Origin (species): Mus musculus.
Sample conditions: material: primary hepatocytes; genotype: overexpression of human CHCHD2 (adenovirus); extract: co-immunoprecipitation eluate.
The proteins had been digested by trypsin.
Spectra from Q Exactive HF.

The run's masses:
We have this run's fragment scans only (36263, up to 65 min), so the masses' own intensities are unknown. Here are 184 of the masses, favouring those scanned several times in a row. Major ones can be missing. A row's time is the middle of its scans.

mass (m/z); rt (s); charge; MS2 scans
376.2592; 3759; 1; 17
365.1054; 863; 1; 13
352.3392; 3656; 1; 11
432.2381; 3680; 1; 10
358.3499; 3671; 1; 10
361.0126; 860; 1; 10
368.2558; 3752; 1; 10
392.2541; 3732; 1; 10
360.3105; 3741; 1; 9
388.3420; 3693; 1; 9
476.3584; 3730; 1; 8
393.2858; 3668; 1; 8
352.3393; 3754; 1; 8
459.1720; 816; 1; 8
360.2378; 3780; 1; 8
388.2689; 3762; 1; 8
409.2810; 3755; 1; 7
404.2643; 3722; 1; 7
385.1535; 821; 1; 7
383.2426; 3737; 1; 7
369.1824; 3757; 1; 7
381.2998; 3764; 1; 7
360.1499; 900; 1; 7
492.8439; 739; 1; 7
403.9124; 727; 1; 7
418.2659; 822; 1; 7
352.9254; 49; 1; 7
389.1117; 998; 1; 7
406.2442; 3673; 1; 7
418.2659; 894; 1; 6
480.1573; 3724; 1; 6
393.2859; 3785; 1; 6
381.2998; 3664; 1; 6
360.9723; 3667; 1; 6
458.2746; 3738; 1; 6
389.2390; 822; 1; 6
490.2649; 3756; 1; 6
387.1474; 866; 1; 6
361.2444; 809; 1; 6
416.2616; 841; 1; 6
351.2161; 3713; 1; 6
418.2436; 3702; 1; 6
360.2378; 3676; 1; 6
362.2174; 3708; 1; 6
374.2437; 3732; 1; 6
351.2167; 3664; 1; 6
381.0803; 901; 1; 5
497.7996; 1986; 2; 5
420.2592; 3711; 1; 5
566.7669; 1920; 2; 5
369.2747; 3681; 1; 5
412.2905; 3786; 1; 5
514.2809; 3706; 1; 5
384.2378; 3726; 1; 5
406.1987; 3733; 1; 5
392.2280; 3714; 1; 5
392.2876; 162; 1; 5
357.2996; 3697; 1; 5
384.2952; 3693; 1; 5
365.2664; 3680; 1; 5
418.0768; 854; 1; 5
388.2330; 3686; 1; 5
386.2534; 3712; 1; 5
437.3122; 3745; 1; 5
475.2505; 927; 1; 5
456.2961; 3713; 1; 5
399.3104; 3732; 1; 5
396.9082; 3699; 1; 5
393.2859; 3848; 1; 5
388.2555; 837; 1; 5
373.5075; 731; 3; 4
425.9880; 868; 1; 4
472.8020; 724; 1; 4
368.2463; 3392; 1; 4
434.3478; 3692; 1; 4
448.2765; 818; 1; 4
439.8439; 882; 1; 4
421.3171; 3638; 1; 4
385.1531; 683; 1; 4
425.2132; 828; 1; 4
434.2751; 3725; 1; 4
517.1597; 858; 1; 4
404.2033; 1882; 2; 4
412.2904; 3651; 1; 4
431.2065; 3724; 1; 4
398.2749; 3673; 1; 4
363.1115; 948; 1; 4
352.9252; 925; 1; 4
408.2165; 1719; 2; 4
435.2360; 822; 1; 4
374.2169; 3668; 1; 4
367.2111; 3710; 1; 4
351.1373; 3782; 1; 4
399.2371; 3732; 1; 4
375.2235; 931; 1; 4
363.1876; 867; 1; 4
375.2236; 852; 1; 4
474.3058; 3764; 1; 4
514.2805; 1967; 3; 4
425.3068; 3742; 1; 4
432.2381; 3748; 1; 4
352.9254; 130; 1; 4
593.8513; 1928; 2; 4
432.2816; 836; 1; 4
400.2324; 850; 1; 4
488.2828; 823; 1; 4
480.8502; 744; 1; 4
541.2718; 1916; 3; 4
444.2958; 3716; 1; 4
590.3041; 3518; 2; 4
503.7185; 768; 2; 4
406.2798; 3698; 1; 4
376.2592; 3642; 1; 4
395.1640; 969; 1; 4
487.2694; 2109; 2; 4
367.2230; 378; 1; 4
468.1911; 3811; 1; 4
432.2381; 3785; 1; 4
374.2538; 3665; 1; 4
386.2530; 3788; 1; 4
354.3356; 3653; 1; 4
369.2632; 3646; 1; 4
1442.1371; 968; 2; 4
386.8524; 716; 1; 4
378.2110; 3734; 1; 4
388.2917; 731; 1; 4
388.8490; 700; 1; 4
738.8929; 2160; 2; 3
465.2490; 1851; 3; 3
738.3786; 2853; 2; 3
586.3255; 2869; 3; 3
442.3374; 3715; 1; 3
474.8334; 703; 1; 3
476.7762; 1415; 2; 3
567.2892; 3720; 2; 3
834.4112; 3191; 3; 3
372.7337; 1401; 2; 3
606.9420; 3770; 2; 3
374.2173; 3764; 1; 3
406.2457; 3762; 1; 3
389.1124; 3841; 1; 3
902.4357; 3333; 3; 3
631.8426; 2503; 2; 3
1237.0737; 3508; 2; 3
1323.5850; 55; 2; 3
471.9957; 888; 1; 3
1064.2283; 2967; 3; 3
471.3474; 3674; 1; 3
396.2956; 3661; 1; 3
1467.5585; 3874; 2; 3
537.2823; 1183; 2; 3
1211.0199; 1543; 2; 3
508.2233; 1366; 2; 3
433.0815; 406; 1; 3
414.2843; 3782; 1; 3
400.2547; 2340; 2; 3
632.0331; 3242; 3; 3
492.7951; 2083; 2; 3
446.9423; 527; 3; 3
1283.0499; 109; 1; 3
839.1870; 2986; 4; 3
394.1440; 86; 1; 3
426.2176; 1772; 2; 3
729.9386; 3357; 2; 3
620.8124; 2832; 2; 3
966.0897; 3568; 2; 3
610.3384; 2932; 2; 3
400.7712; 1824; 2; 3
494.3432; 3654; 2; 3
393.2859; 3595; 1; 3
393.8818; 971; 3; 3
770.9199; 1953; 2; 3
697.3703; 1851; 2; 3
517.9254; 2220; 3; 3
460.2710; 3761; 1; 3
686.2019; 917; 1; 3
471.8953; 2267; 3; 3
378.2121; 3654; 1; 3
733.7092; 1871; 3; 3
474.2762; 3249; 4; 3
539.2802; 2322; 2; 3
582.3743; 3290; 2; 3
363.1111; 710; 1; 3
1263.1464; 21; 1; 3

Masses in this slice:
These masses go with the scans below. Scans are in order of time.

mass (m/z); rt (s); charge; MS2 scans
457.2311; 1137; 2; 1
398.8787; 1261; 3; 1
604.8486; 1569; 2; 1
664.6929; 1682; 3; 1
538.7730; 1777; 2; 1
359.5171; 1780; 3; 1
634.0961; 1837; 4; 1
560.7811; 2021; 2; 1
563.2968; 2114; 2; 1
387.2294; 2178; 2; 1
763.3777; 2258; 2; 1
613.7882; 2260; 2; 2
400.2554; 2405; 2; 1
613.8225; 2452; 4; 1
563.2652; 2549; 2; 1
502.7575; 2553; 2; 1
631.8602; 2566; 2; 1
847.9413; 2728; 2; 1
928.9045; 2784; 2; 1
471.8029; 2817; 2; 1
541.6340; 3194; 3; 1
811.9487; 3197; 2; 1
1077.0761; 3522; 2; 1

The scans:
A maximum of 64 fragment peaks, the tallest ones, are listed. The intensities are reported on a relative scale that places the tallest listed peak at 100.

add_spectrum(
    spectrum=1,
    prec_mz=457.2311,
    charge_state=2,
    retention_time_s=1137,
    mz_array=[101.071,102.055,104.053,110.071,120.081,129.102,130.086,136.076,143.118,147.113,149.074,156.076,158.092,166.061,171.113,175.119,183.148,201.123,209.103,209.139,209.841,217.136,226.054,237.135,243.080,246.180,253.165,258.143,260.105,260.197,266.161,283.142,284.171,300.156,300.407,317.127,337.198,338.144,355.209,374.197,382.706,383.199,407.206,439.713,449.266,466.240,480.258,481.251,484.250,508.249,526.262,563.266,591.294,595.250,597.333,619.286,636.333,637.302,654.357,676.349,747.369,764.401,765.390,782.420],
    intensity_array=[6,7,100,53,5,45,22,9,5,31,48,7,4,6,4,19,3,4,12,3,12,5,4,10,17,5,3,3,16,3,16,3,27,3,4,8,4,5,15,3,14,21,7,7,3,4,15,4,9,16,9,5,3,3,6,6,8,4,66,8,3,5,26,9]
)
Suggested sequence: MQGLEAHK (99%)
Ion assignments:
- imm(Q), 101.071
- imm(E), 102.055
- imm(M), 104.053
- imm(H), 110.071
- y1-H2O+, 129.102
- y1-NH3+, 130.086
- int(GL-CO), 143.118
- y1+, 147.113
- int(GL), 171.113
- int(AH), 209.103
- b2-NH3+, 243.080
- b2+, 260.105
- y2-H2O+, 266.161
- y2+, 284.171
- int(GLE), 300.156
- b3+, 317.127
- y3-H2O+, 337.198
- int(EAH), 338.144
- y3+, 355.209
- y7-H2O++, 382.706
- y7-NH3++, 383.199
- y4-H2O+, 466.240
- y4+, 484.250
- y5+, 597.333
- y6+, 654.357
- y7-H2O+, 764.401
- y7-NH3+, 765.390
- y7+, 782.420

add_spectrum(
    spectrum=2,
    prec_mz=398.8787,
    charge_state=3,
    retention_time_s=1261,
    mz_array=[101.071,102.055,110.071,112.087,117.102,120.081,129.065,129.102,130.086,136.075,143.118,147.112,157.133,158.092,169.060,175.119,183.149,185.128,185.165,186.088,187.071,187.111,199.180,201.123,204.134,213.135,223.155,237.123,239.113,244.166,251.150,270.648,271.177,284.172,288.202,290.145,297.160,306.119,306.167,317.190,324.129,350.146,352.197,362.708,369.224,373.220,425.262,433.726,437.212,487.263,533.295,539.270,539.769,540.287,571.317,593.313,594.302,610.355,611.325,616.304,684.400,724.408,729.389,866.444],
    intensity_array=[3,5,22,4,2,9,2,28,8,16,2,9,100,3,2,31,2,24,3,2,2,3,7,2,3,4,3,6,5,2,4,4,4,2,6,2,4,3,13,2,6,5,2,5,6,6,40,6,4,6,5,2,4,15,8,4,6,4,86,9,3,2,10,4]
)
Suggested sequence: VQTHLENPTR (99%)
Ion assignments:
- imm(Q), 101.071
- imm(E), 102.055
- imm(H), 110.071
- imm(R-NH3), 112.087
- y1-NH3+, 158.092
- y1+, 175.119
- y3++, 187.111
- y3+, 373.220
- y7++, 433.726
- y4+, 487.263
- y9-H2O++, 539.270
- y9-NH3++, 539.769
- y5+, 616.304
- y6+, 729.389
- y7+, 866.444

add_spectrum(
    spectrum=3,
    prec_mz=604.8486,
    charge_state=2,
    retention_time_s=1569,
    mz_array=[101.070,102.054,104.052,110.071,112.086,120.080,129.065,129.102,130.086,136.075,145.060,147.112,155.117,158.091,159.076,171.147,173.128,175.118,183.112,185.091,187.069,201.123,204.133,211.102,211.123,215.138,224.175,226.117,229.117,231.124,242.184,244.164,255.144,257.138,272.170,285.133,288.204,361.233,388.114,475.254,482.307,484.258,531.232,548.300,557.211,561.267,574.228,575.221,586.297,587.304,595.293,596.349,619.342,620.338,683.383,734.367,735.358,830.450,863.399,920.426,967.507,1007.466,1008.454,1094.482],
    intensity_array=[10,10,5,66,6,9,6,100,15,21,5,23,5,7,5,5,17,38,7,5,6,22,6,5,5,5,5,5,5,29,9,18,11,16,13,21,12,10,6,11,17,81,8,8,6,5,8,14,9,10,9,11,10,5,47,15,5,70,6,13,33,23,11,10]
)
Suggested sequence: LKHFSNPIPR (99%)
Ion assignments:
- imm(H), 110.071
- imm(R-NH3), 112.086
- imm(F), 120.080
- y1-NH3+, 158.091
- y1+, 175.118
- b2-H2O+, 224.175
- b2+, 242.184
- y2-NH3+, 255.144
- int(HF-CO), 257.138
- y2+, 272.170
- int(HF), 285.133
- b3-H2O+, 361.233
- y8-H2O++, 475.254
- y4+, 482.307
- y8++, 484.258
- y9++, 548.300
- y5+, 596.349
- y6+, 683.383
- y7+, 830.450
- y8+, 967.507

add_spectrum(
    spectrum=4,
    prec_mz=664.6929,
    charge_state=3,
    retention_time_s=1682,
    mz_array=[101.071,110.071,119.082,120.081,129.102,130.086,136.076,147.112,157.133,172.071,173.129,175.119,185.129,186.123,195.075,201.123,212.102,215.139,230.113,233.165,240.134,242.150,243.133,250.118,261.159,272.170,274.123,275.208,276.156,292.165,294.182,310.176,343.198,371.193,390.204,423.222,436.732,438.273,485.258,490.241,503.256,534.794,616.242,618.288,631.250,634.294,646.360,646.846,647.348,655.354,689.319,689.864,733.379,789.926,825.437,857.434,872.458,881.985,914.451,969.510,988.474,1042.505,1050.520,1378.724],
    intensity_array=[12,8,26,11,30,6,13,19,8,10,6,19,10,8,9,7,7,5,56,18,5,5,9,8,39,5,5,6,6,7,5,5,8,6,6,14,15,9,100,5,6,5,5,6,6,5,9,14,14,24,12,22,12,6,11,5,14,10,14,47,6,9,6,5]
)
Suggested sequence: TQIALSPNNHEVHIYKK (99%)
Ion assignments:
- imm(Q), 101.071
- imm(H), 110.071
- y1-H2O+, 129.102
- y1-NH3+, 130.086
- imm(Y), 136.076
- y1+, 147.112
- b2-H2O+, 212.102
- b2+, 230.113
- y2+, 275.208
- b3+, 343.198
- y3+, 438.273
- y11++, 689.864
- y12++, 733.379
- y13++, 789.926
- b8+, 825.437
- y15++, 881.985
- y11+, 1378.724
Looks chimeric with: NVQDAIADAEQR [z=2] - y1+ 175.119, y4+ 503.256, y5+ 618.288, y6+ 689.319, y9+ 988.474

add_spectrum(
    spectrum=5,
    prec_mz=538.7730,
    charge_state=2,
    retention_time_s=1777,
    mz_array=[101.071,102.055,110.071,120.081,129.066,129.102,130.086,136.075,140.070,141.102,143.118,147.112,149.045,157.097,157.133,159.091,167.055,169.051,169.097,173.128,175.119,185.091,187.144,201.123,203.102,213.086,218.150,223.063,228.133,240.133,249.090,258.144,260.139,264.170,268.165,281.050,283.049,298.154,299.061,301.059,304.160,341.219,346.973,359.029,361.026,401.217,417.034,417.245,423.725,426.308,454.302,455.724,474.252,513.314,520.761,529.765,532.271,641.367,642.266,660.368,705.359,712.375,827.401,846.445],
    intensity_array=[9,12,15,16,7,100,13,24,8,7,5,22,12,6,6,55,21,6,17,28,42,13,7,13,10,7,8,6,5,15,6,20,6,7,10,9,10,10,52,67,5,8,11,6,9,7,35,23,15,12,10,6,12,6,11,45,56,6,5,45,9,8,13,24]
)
Suggested sequence: ETWKDIER (99%)
Ion assignments:
- a1+, 102.055
- imm(W), 159.091
- y1+, 175.119
- a2+, 203.102
- b2-H2O+, 213.086
- y2+, 304.160
- y3+, 417.245
- y6++, 423.725
- y7++, 474.252
- precursor-H2O++, 529.765
- y4+, 532.271
- y5+, 660.368
- y6+, 846.445

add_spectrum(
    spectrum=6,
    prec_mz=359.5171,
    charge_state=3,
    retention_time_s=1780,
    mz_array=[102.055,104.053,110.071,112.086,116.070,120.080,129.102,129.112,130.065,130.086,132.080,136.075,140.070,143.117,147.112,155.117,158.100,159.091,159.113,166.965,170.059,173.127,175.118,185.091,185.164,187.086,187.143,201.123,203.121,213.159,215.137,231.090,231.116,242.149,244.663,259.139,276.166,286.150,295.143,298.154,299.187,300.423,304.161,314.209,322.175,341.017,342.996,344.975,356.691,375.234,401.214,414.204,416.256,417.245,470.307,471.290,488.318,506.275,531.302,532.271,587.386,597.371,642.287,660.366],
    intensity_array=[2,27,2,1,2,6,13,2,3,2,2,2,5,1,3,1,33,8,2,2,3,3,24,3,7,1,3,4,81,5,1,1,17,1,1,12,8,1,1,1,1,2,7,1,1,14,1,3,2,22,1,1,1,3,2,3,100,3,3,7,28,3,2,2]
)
The same neutral mass as scan 5, at another charge and at about the same time. Shared peaks include that scan's y1+, y2+, y3+, y4+ and y5+.
Suggested sequence: ETWKDIER (90%)
Ion assignments:
- a1+, 102.055
- imm(R-NH3), 112.086
- imm(R), 129.112
- imm(W), 159.091
- y1+, 175.118
- y2-H2O+, 286.150
- y2+, 304.161
- y5-NH3++, 322.175
- y3+, 417.245
- y4+, 532.271
- b5-H2O+, 642.287
- y5+, 660.366

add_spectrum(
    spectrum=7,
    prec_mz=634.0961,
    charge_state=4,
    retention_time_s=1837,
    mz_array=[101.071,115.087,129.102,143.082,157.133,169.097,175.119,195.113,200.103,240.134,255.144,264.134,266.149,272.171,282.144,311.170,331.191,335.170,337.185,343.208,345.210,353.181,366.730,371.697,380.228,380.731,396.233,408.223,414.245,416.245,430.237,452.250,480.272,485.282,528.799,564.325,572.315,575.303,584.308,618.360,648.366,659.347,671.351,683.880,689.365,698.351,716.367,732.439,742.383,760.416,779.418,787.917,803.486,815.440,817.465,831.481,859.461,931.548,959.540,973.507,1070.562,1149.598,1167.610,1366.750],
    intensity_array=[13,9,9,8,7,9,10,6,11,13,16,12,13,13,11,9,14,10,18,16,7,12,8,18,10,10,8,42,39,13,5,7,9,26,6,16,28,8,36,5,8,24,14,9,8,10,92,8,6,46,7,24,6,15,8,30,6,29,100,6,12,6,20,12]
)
Suggested sequence: no peptide assigned

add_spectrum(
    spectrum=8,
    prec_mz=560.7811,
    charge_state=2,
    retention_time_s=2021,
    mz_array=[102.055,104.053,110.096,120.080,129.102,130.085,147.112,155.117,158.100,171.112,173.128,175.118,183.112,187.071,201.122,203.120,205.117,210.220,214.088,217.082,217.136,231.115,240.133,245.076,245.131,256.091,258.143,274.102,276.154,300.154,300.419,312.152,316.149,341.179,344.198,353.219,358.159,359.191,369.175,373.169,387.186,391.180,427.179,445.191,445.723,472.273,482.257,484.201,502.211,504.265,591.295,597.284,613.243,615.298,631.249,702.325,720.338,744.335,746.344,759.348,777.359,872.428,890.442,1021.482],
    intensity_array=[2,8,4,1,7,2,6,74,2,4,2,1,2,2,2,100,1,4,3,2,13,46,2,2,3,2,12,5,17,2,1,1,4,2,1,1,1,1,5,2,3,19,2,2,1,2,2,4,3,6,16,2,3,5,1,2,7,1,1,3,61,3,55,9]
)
Suggested sequence: VMIGESIDEK (99%)
Ion assignments:
- imm(E), 102.055
- imm(M), 104.053
- y1-H2O+, 129.102
- y1-NH3+, 130.085
- y1+, 147.112
- int(IG), 171.112
- int(SI-CO), 173.128
- int(SI-H2O), 183.112
- int(GE), 187.071
- int(SI), 201.122
- a2+, 203.120
- int(ES), 217.082
- int(MI-CO), 217.136
- b2+, 231.115
- int(DE), 245.076
- int(MI), 245.131
- int(GES-H2O), 256.091
- y2-H2O+, 258.143
- int(GES), 274.102
- y2+, 276.154
- int(IGE), 300.154
- int(SID), 316.149
- b3+, 344.198
- int(IDE), 358.159
- y3-H2O+, 373.169
- int(IGES), 387.186
- y3+, 391.180
- int(ESID), 445.191
- y8++, 445.723
- y4+, 504.265
- y5+, 591.295
- y6-H2O+, 702.325
- y6+, 720.338
- y7-H2O+, 759.348
- y7+, 777.359
- y8-H2O+, 872.428
- y8+, 890.442
- y9+, 1021.482

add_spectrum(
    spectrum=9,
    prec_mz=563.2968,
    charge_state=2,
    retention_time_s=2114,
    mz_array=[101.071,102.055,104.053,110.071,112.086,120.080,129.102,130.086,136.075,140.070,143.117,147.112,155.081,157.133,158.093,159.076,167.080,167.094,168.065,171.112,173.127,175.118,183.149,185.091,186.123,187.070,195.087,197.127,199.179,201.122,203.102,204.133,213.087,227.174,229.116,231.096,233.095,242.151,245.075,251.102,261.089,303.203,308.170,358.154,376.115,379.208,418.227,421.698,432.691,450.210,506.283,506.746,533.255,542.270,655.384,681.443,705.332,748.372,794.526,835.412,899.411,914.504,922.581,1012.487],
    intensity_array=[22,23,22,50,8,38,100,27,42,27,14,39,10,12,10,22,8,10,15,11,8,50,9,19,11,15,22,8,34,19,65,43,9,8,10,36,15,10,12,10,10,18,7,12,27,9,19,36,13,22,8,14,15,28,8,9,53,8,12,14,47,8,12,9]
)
Suggested sequence: ILGHYYGFR (99%)
Ion assignments:
- imm(H), 110.071
- imm(R-NH3), 112.086
- imm(F), 120.080
- imm(Y), 136.075
- y1-NH3+, 158.093
- y1+, 175.118
- a2+, 199.179
- b2+, 227.174
- int(LGH), 308.170
- y3+, 379.208
- y6++, 421.698
- y7++, 450.210
- y8++, 506.746
- y4+, 542.270
- y5+, 705.332
- y7+, 899.411
- y8+, 1012.487
Looks chimeric with: TEMEDLMSSKDDVGK [z=3] - y1+ 147.112, y2+ 204.133, b2+ 231.096, y3+ 303.203, y4+ 418.227, y5+ 533.255, y8+ 835.412

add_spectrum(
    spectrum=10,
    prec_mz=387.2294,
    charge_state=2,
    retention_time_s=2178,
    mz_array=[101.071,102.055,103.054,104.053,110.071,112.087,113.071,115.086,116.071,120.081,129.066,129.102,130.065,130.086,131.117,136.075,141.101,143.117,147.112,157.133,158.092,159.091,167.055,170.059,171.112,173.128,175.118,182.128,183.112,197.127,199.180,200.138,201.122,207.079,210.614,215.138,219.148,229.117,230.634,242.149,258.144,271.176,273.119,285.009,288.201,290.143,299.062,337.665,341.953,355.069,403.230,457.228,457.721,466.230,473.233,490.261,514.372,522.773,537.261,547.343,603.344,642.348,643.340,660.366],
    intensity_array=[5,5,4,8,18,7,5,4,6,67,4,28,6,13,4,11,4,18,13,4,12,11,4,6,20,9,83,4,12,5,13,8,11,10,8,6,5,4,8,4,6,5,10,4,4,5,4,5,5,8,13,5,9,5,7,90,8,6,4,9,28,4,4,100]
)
Suggested sequence: LGISLDR (50%); IGLSLDR (45%)
I/L variants: identical fragment masses.
Ion assignments (best match):
- imm(R-NH3), 112.087
- a2+, 143.117
- y1-NH3+, 158.092
- b2+, 171.112
- int(IS-CO), 173.128
- y1+, 175.118
- int(IS-H2O), 183.112
- int(IS), 201.122
- int(LD), 229.117
- int(GIS), 258.144
- y2-NH3+, 273.119
- y2+, 290.143
- y3+, 403.230
- y4-NH3+, 473.233
- y4+, 490.261
- y5+, 603.344
- y6-NH3+, 643.340
- y6+, 660.366

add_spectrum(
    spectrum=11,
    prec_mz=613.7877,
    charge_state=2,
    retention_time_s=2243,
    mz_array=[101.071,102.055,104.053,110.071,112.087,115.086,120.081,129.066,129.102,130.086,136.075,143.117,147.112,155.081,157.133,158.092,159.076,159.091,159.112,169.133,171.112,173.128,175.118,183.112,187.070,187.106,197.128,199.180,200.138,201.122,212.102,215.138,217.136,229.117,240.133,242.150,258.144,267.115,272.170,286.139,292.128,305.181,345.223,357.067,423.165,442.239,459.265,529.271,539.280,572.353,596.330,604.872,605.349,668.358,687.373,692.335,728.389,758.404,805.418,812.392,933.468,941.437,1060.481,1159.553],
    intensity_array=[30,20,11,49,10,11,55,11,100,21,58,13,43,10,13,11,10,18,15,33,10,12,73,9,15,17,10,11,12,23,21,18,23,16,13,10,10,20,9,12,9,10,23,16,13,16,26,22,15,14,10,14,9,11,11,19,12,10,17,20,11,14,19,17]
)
Suggested sequence: ADVESWYQTK (98%)
Ion assignments:
- imm(Q), 101.071
- imm(E), 102.055
- y1-H2O+, 129.102
- y1-NH3+, 130.086
- imm(Y), 136.075
- y1+, 147.112
- a2+, 159.076
- imm(W), 159.091
- b2+, 187.070
- a3+, 258.144
- b3+, 286.139
- y4+, 539.280
- y6+, 812.392
- y7+, 941.437

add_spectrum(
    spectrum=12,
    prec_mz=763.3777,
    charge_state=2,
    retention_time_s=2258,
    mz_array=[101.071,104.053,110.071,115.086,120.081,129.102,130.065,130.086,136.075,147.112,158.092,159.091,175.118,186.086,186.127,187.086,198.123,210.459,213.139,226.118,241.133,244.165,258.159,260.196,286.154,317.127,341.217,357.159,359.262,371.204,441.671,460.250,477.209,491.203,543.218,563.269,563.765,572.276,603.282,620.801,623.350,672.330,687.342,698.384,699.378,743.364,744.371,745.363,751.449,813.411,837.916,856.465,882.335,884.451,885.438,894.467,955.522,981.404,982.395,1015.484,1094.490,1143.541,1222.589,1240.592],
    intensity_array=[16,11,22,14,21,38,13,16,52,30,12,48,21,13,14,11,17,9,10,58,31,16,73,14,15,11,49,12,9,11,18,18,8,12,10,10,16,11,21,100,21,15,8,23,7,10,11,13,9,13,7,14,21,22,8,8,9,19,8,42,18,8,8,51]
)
Suggested sequence: WVPQMADHSDVLK (99%)
Ion assignments:
- imm(Q), 101.071
- imm(M), 104.053
- imm(H), 110.071
- y1-H2O+, 129.102
- y1-NH3+, 130.086
- y1+, 147.112
- imm(W), 159.091
- int(PQ-CO), 198.123
- int(PQ), 226.118
- a2+, 258.159
- y2+, 260.196
- b2+, 286.154
- int(PQM), 357.159
- y3+, 359.262
- int(PQMAD), 543.218
- y10-H2O++, 563.269
- y10-NH3++, 563.765
- y10++, 572.276
- y11++, 620.801
- y6+, 698.384
- y7+, 813.411
- y8+, 884.451
- y9+, 1015.484
- y10+, 1143.541
- y11-H2O+, 1222.589
- y11+, 1240.592

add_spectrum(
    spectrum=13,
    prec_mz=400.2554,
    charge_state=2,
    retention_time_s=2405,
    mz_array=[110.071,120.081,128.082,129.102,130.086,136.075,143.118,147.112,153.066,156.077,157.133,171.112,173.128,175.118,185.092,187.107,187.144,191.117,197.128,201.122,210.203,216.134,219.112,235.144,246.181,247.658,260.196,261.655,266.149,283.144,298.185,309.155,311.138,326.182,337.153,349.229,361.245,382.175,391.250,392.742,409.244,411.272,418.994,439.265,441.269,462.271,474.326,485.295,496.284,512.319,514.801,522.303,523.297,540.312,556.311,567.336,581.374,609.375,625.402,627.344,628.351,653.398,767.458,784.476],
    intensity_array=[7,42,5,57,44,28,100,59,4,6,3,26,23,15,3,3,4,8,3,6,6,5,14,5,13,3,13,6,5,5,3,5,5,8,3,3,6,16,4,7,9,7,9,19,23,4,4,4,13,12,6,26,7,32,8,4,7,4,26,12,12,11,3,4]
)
Suggested sequence: SKPLNLK (55%)
Ion assignments:
- y1-H2O+, 129.102
- y1-NH3+, 130.086
- y1+, 147.112
- b2+, 216.134
- y2+, 260.196
- b5-H2O++, 261.655
- precursor-H2O++, 391.250
- b4-NH3+, 409.244
- a5+, 512.319
- b5-H2O+, 522.303
- b5+, 540.312
- a6+, 625.402
- b6+, 653.398

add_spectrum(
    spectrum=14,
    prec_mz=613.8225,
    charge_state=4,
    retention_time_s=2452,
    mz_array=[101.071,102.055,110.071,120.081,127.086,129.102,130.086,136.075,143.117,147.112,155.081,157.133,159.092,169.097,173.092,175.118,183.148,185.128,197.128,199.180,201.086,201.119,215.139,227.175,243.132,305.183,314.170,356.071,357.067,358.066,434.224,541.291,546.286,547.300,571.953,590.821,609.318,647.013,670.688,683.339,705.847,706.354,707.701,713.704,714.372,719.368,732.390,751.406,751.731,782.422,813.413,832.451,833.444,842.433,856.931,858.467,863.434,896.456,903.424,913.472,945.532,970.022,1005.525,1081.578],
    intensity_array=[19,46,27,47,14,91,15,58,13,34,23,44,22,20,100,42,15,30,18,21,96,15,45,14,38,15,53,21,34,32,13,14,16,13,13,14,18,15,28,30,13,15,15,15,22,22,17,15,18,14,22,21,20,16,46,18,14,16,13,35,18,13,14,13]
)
Suggested sequence: AELEALLSSKDDVGKNVHELER (99%)
Ion assignments:
- imm(E), 102.055
- imm(H), 110.071
- int(AL-CO), 157.133
- a2+, 173.092
- y1+, 175.118
- int(AL), 185.128
- int(LL-CO), 199.180
- b2+, 201.086
- int(EL-CO), 215.139
- int(LL), 227.175
- int(EL), 243.132
- b3+, 314.170
- y9++, 541.291
- y4+, 546.286
- y10++, 590.821
- y16+++, 609.318
- y17+++, 647.013
- y18+++, 670.688
- y5+, 683.339
- y12++, 705.847
- b14-NH3++, 706.354
- y19+++, 713.704
- y20+++, 751.406
- y6+, 782.422
- y14++, 813.413
- y15++, 856.931
- y7+, 896.456
- y16++, 913.472
- y17++, 970.022
- y18++, 1005.525
- y9+, 1081.578

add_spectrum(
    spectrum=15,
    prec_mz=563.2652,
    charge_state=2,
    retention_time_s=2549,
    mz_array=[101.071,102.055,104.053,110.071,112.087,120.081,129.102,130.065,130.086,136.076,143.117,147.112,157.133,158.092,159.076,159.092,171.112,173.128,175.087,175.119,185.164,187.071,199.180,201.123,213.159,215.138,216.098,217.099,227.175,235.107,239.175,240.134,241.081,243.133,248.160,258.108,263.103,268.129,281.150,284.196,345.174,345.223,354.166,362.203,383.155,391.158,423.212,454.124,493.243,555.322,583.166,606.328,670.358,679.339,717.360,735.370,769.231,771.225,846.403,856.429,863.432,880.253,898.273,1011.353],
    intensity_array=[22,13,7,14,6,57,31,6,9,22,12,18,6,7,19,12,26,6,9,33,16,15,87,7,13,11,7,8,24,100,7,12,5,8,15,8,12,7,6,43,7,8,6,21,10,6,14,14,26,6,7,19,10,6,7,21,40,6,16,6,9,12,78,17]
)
Suggested sequence: DFQELMNTK (99%)
Ion assignments:
- imm(Q), 101.071
- imm(E), 102.055
- imm(M), 104.053
- imm(F), 120.081
- y1-H2O+, 129.102
- y1-NH3+, 130.086
- y1+, 147.112
- a2+, 235.107
- y2+, 248.160
- b2+, 263.103
- y3-NH3+, 345.174
- y3+, 362.203
- b3+, 391.158
- y7-H2O++, 423.212
- y4+, 493.243
- y5+, 606.328
- y6-H2O+, 717.360
- y6+, 735.370
- y7-NH3+, 846.403
- y7+, 863.432

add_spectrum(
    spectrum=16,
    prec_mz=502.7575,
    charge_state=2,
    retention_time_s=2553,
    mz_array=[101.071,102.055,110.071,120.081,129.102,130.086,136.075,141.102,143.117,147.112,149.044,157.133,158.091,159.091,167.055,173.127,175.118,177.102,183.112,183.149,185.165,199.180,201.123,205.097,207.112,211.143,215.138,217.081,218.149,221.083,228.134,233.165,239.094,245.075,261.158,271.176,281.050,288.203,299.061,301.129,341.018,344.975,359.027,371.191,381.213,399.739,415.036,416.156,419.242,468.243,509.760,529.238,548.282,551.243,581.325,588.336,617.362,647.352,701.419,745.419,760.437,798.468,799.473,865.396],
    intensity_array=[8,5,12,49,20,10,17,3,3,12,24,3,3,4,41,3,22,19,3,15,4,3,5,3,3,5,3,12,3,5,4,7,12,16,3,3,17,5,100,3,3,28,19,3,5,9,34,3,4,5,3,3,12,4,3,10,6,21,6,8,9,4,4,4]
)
Suggested sequence: DEIVEMIR (99%)
Ion assignments:
- imm(E), 102.055
- y1-NH3+, 158.091
- y1+, 175.118
- a2+, 217.081
- b2+, 245.075
- y2-NH3+, 271.176
- y2+, 288.203
- y3+, 419.242
- y4+, 548.282
- y5+, 647.352
- y6+, 760.437

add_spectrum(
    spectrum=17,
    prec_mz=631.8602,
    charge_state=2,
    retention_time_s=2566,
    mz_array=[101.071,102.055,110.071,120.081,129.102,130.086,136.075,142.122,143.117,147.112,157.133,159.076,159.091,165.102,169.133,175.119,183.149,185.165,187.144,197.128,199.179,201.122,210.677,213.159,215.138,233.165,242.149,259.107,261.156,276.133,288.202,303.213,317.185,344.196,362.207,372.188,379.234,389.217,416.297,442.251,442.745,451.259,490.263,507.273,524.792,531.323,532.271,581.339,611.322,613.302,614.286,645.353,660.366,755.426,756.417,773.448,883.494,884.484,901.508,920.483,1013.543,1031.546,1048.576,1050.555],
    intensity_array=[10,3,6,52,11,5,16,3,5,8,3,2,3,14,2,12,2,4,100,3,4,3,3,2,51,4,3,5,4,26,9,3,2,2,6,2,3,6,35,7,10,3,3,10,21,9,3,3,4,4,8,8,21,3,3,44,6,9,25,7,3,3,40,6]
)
Suggested sequence: TLFQLEDLRK (99%)
Ion assignments:
- imm(Q), 101.071
- imm(E), 102.055
- imm(F), 120.081
- y1-H2O+, 129.102
- y1-NH3+, 130.086
- y1+, 147.112
- a2+, 187.144
- b2-H2O+, 197.128
- b2+, 215.138
- int(QL), 242.149
- int(FQ), 276.133
- y2+, 303.213
- b3-H2O+, 344.196
- b3+, 362.207
- int(LFQ), 389.217
- y3+, 416.297
- y7-H2O++, 442.251
- y7-NH3++, 442.745
- y7++, 451.259
- b4+, 490.263
- y8++, 524.792
- y4+, 531.323
- y9++, 581.339
- y5+, 660.366
- y6-NH3+, 756.417
- y6+, 773.448
- y7-H2O+, 883.494
- y7-NH3+, 884.484
- y7+, 901.508
- y8-NH3+, 1031.546
- y8+, 1048.576

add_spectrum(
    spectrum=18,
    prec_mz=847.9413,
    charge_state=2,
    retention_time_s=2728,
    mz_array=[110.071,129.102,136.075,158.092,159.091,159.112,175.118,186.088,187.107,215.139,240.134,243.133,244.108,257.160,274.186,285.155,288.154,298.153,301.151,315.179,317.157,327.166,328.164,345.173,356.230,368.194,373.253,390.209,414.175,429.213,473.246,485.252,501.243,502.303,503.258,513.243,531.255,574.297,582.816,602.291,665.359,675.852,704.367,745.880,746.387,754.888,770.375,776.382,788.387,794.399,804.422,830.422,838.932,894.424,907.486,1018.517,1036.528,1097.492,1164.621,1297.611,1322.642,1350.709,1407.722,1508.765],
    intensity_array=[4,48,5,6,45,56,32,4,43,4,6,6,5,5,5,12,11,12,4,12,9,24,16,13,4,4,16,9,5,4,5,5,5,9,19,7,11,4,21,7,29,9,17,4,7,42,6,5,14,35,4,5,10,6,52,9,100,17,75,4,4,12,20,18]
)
Suggested sequence: SVTGWKEIEYEVVR (99%)
Ion assignments:
- imm(Y), 136.075
- y1-NH3+, 158.092
- imm(W), 159.091
- a2+, 159.112
- y1+, 175.118
- b2+, 187.107
- int(EI-CO), 215.139
- int(EI), 243.133
- int(GW), 244.108
- y2-NH3+, 257.160
- y2+, 274.186
- b3+, 288.154
- int(WK), 315.179
- b4-H2O+, 327.166
- b4+, 345.173
- y3-NH3+, 356.230
- y3+, 373.253
- int(TGWK), 473.246
- int(GWKE), 501.243
- a5+, 503.258
- b5-H2O+, 513.243
- b5+, 531.255
- y9-NH3++, 574.297
- y9++, 582.816
- y5+, 665.359
- y10++, 675.852
- y11++, 704.367
- y12-H2O++, 745.880
- y12-H2O++ isotope, 746.387
- y12++, 754.888
- b7-H2O+, 770.375
- b7+, 788.387
- y6+, 794.399
- y13++, 804.422
- precursor-H2O++, 838.932
- y7+, 907.486
- y8-H2O+, 1018.517
- y8+, 1036.528
- y9+, 1164.621
- y10+, 1350.709
- y11+, 1407.722
- y12+, 1508.765

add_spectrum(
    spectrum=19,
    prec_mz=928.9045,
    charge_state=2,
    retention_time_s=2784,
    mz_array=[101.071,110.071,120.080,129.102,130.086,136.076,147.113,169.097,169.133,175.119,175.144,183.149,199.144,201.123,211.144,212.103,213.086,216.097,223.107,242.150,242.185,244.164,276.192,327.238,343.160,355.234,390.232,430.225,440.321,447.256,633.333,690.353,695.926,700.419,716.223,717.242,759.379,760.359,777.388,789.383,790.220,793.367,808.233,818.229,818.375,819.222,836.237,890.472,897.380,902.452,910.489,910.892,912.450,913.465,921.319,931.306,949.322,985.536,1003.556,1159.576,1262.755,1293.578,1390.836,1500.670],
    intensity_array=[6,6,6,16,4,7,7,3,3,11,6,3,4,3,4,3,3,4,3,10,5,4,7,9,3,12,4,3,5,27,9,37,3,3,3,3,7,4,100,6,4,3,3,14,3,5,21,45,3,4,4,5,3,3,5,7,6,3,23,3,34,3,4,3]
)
Suggested sequence: not identified

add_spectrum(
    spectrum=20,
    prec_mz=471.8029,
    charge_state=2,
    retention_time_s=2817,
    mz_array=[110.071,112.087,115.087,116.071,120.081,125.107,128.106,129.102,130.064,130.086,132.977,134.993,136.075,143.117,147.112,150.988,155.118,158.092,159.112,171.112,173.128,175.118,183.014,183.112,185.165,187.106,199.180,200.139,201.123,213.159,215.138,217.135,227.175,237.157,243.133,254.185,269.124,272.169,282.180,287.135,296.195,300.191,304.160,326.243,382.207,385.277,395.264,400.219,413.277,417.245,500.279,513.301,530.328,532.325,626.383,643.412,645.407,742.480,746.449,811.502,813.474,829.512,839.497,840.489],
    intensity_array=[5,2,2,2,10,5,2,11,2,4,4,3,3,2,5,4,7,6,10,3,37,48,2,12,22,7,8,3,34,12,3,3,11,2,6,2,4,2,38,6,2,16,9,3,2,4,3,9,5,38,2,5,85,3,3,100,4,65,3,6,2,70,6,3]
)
Suggested sequence: LSVLLLER (98%)
Ion assignments:
- imm(R-NH3), 112.087
- y1-NH3+, 158.092
- int(SV-CO), 159.112
- a2+, 173.128
- y1+, 175.118
- b2-H2O+, 183.112
- int(VL-CO), 185.165
- int(SV), 187.106
- int(LL-CO), 199.180
- b2+, 201.123
- int(VL), 213.159
- int(LE-CO), 215.138
- int(LL), 227.175
- int(LE), 243.133
- b3-H2O+, 282.180
- y2-NH3+, 287.135
- b3+, 300.191
- y2+, 304.160
- int(VLL), 326.243
- a4+, 385.277
- b4-H2O+, 395.264
- y3-NH3+, 400.219
- b4+, 413.277
- y3+, 417.245
- y4-NH3+, 513.301
- y4+, 530.328
- y5-NH3+, 626.383
- y5+, 643.412
- y6+, 742.480
- y7-H2O+, 811.502
- y7+, 829.512

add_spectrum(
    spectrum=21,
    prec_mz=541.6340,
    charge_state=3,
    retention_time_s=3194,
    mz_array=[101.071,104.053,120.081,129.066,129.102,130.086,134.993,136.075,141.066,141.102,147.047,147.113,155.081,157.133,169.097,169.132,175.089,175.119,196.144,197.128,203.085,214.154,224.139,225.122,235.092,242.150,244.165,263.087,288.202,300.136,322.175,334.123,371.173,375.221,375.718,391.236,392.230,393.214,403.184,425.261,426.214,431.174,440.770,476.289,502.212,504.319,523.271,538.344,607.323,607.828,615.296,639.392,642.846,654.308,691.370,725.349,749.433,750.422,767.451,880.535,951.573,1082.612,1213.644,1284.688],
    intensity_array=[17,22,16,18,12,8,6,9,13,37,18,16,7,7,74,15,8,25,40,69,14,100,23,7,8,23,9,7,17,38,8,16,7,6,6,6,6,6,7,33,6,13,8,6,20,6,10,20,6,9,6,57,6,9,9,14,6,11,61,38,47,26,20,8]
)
Suggested sequence: QLPAMMALQTLHLR (99%)
Ion assignments:
- a1+, 101.071
- imm(M), 104.053
- int(PA-CO), 141.102
- int(PA), 169.097
- int(AM-CO), 175.089
- y1+, 175.119
- int(AM), 203.085
- a2+, 214.154
- b2-H2O+, 224.139
- b2-NH3+, 225.122
- int(MM-CO), 235.092
- b2+, 242.150
- int(MM), 263.087
- y2+, 288.202
- int(PAM), 300.136
- b3-NH3+, 322.175
- int(AMM), 334.123
- y6-H2O++, 375.221
- y6-NH3++, 375.718
- b4-H2O+, 392.230
- b4-NH3+, 393.214
- y3+, 425.261
- int(PAMM), 431.174
- y7++, 440.770
- y8++, 476.289
- int(PAMMA), 502.212
- b5-H2O+, 523.271
- y4+, 538.344
- int(PAMMAL), 615.296
- y5+, 639.392
- y11++, 642.846
- b6-H2O+, 654.308
- y12++, 691.370
- b7-H2O+, 725.349
- y6-H2O+, 749.433
- y6-NH3+, 750.422
- y6+, 767.451
- y7+, 880.535
- y8+, 951.573
- y9+, 1082.612
- y10+, 1213.644
- y11+, 1284.688

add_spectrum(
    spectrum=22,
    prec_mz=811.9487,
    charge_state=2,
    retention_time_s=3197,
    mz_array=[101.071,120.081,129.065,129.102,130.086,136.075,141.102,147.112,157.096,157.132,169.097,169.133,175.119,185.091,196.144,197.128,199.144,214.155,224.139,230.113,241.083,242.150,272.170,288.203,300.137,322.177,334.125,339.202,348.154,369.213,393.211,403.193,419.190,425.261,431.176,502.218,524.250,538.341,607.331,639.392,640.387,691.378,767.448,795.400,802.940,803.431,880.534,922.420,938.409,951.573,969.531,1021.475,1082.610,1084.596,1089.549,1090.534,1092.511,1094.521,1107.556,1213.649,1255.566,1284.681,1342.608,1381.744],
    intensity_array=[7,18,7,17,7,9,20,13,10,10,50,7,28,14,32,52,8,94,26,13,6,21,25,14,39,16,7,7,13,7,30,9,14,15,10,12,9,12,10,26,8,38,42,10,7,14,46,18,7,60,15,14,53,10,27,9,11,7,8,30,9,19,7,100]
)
The same neutral mass as scan 21, in a different charge state and at about the same time. Shared peaks include scan 21's y5+, y6+, y7+, y8+, y9+, y10+, y11+ and y12++.
Suggested sequence: QLPAMMALQTLHLR (99%)
Ion assignments:
- a1+, 101.071
- int(PA-CO), 141.102
- int(PA), 169.097
- y1+, 175.119
- a2+, 214.155
- b2-H2O+, 224.139
- int(QT), 230.113
- b2+, 242.150
- y2+, 288.203
- int(PAM), 300.137
- b3-NH3+, 322.177
- int(AMM), 334.125
- b3+, 339.202
- b4-NH3+, 393.211
- y3+, 425.261
- int(PAMM), 431.176
- int(PAMMA), 502.218
- b5-NH3+, 524.250
- y4+, 538.341
- y10++, 607.331
- y5+, 639.392
- y12++, 691.378
- y6+, 767.448
- precursor-H2O++, 802.940
- precursor-NH3++, 803.431
- y7+, 880.534
- y8+, 951.573
- y9+, 1082.610
- y10+, 1213.649
- y11+, 1284.681
- y12+, 1381.744

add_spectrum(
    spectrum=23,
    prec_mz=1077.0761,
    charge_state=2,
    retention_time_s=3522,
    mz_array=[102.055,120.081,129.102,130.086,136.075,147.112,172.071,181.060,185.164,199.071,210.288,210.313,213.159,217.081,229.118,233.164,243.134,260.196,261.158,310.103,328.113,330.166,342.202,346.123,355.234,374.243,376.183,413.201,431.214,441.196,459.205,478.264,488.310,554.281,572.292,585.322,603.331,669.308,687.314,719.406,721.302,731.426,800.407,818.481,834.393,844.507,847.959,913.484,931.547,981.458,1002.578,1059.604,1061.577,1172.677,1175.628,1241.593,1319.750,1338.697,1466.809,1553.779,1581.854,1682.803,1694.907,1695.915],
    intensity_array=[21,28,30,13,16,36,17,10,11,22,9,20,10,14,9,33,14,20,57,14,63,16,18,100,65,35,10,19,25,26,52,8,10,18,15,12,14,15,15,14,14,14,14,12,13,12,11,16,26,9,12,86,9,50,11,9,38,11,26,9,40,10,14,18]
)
Suggested sequence: ESEIIDFFLGASLKDEVLK (99%)
Ion assignments:
- a1+, 102.055
- imm(F), 120.081
- y1-H2O+, 129.102
- y1-NH3+, 130.086
- y1+, 147.112
- int(VL-CO), 185.164
- b2-H2O+, 199.071
- int(VL), 213.159
- b2+, 217.081
- int(ID), 229.118
- int(FL-CO), 233.164
- int(EI), 243.134
- y2+, 260.196
- int(FL), 261.158
- b3-H2O+, 328.113
- int(SEI), 330.166
- int(IID), 342.202
- b3+, 346.123
- int(IDF), 376.183
- a4+, 431.214
- b4-H2O+, 441.196
- b4+, 459.205
- y4+, 488.310
- b5-H2O+, 554.281
- b5+, 572.292
- y5-H2O+, 585.322
- y5+, 603.331
- b6-H2O+, 669.308
- b6+, 687.314
- y6+, 731.426
- b7+, 834.393
- y7+, 844.507
- y15++, 847.959
- y8+, 931.547
- b8+, 981.458
- y9+, 1002.578
- y10+, 1059.604
- y11+, 1172.677
- y12+, 1319.750
- y13+, 1466.809
- y14+, 1581.854
- y15+, 1694.907
- y15+ isotope, 1695.915

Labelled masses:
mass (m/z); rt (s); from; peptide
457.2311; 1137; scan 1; MQGLEAHK
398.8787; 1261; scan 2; VQTHLENPTR
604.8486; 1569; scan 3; LKHFSNPIPR
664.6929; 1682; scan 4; TQIALSPNNHEVHIYKK
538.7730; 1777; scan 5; ETWKDIER
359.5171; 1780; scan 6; ETWKDIER
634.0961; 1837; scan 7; not assigned
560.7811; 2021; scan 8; VMIGESIDEK
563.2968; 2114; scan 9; ILGHYYGFR
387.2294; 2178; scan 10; LGISLDR (I or L uncertain)
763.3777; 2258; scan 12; WVPQMADHSDVLK
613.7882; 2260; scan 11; ADVESWYQTK
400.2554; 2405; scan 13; SKPLNLK (uncertain)
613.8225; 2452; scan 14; AELEALLSSKDDVGKNVHELER
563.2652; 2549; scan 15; DFQELMNTK
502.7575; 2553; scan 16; DEIVEMIR
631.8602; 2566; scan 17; TLFQLEDLRK
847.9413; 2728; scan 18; SVTGWKEIEYEVVR
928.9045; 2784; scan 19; not assigned
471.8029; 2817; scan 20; LSVLLLER
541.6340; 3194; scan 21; QLPAMMALQTLHLR
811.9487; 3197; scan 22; QLPAMMALQTLHLR
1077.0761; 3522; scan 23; ESEIIDFFLGASLKDEVLK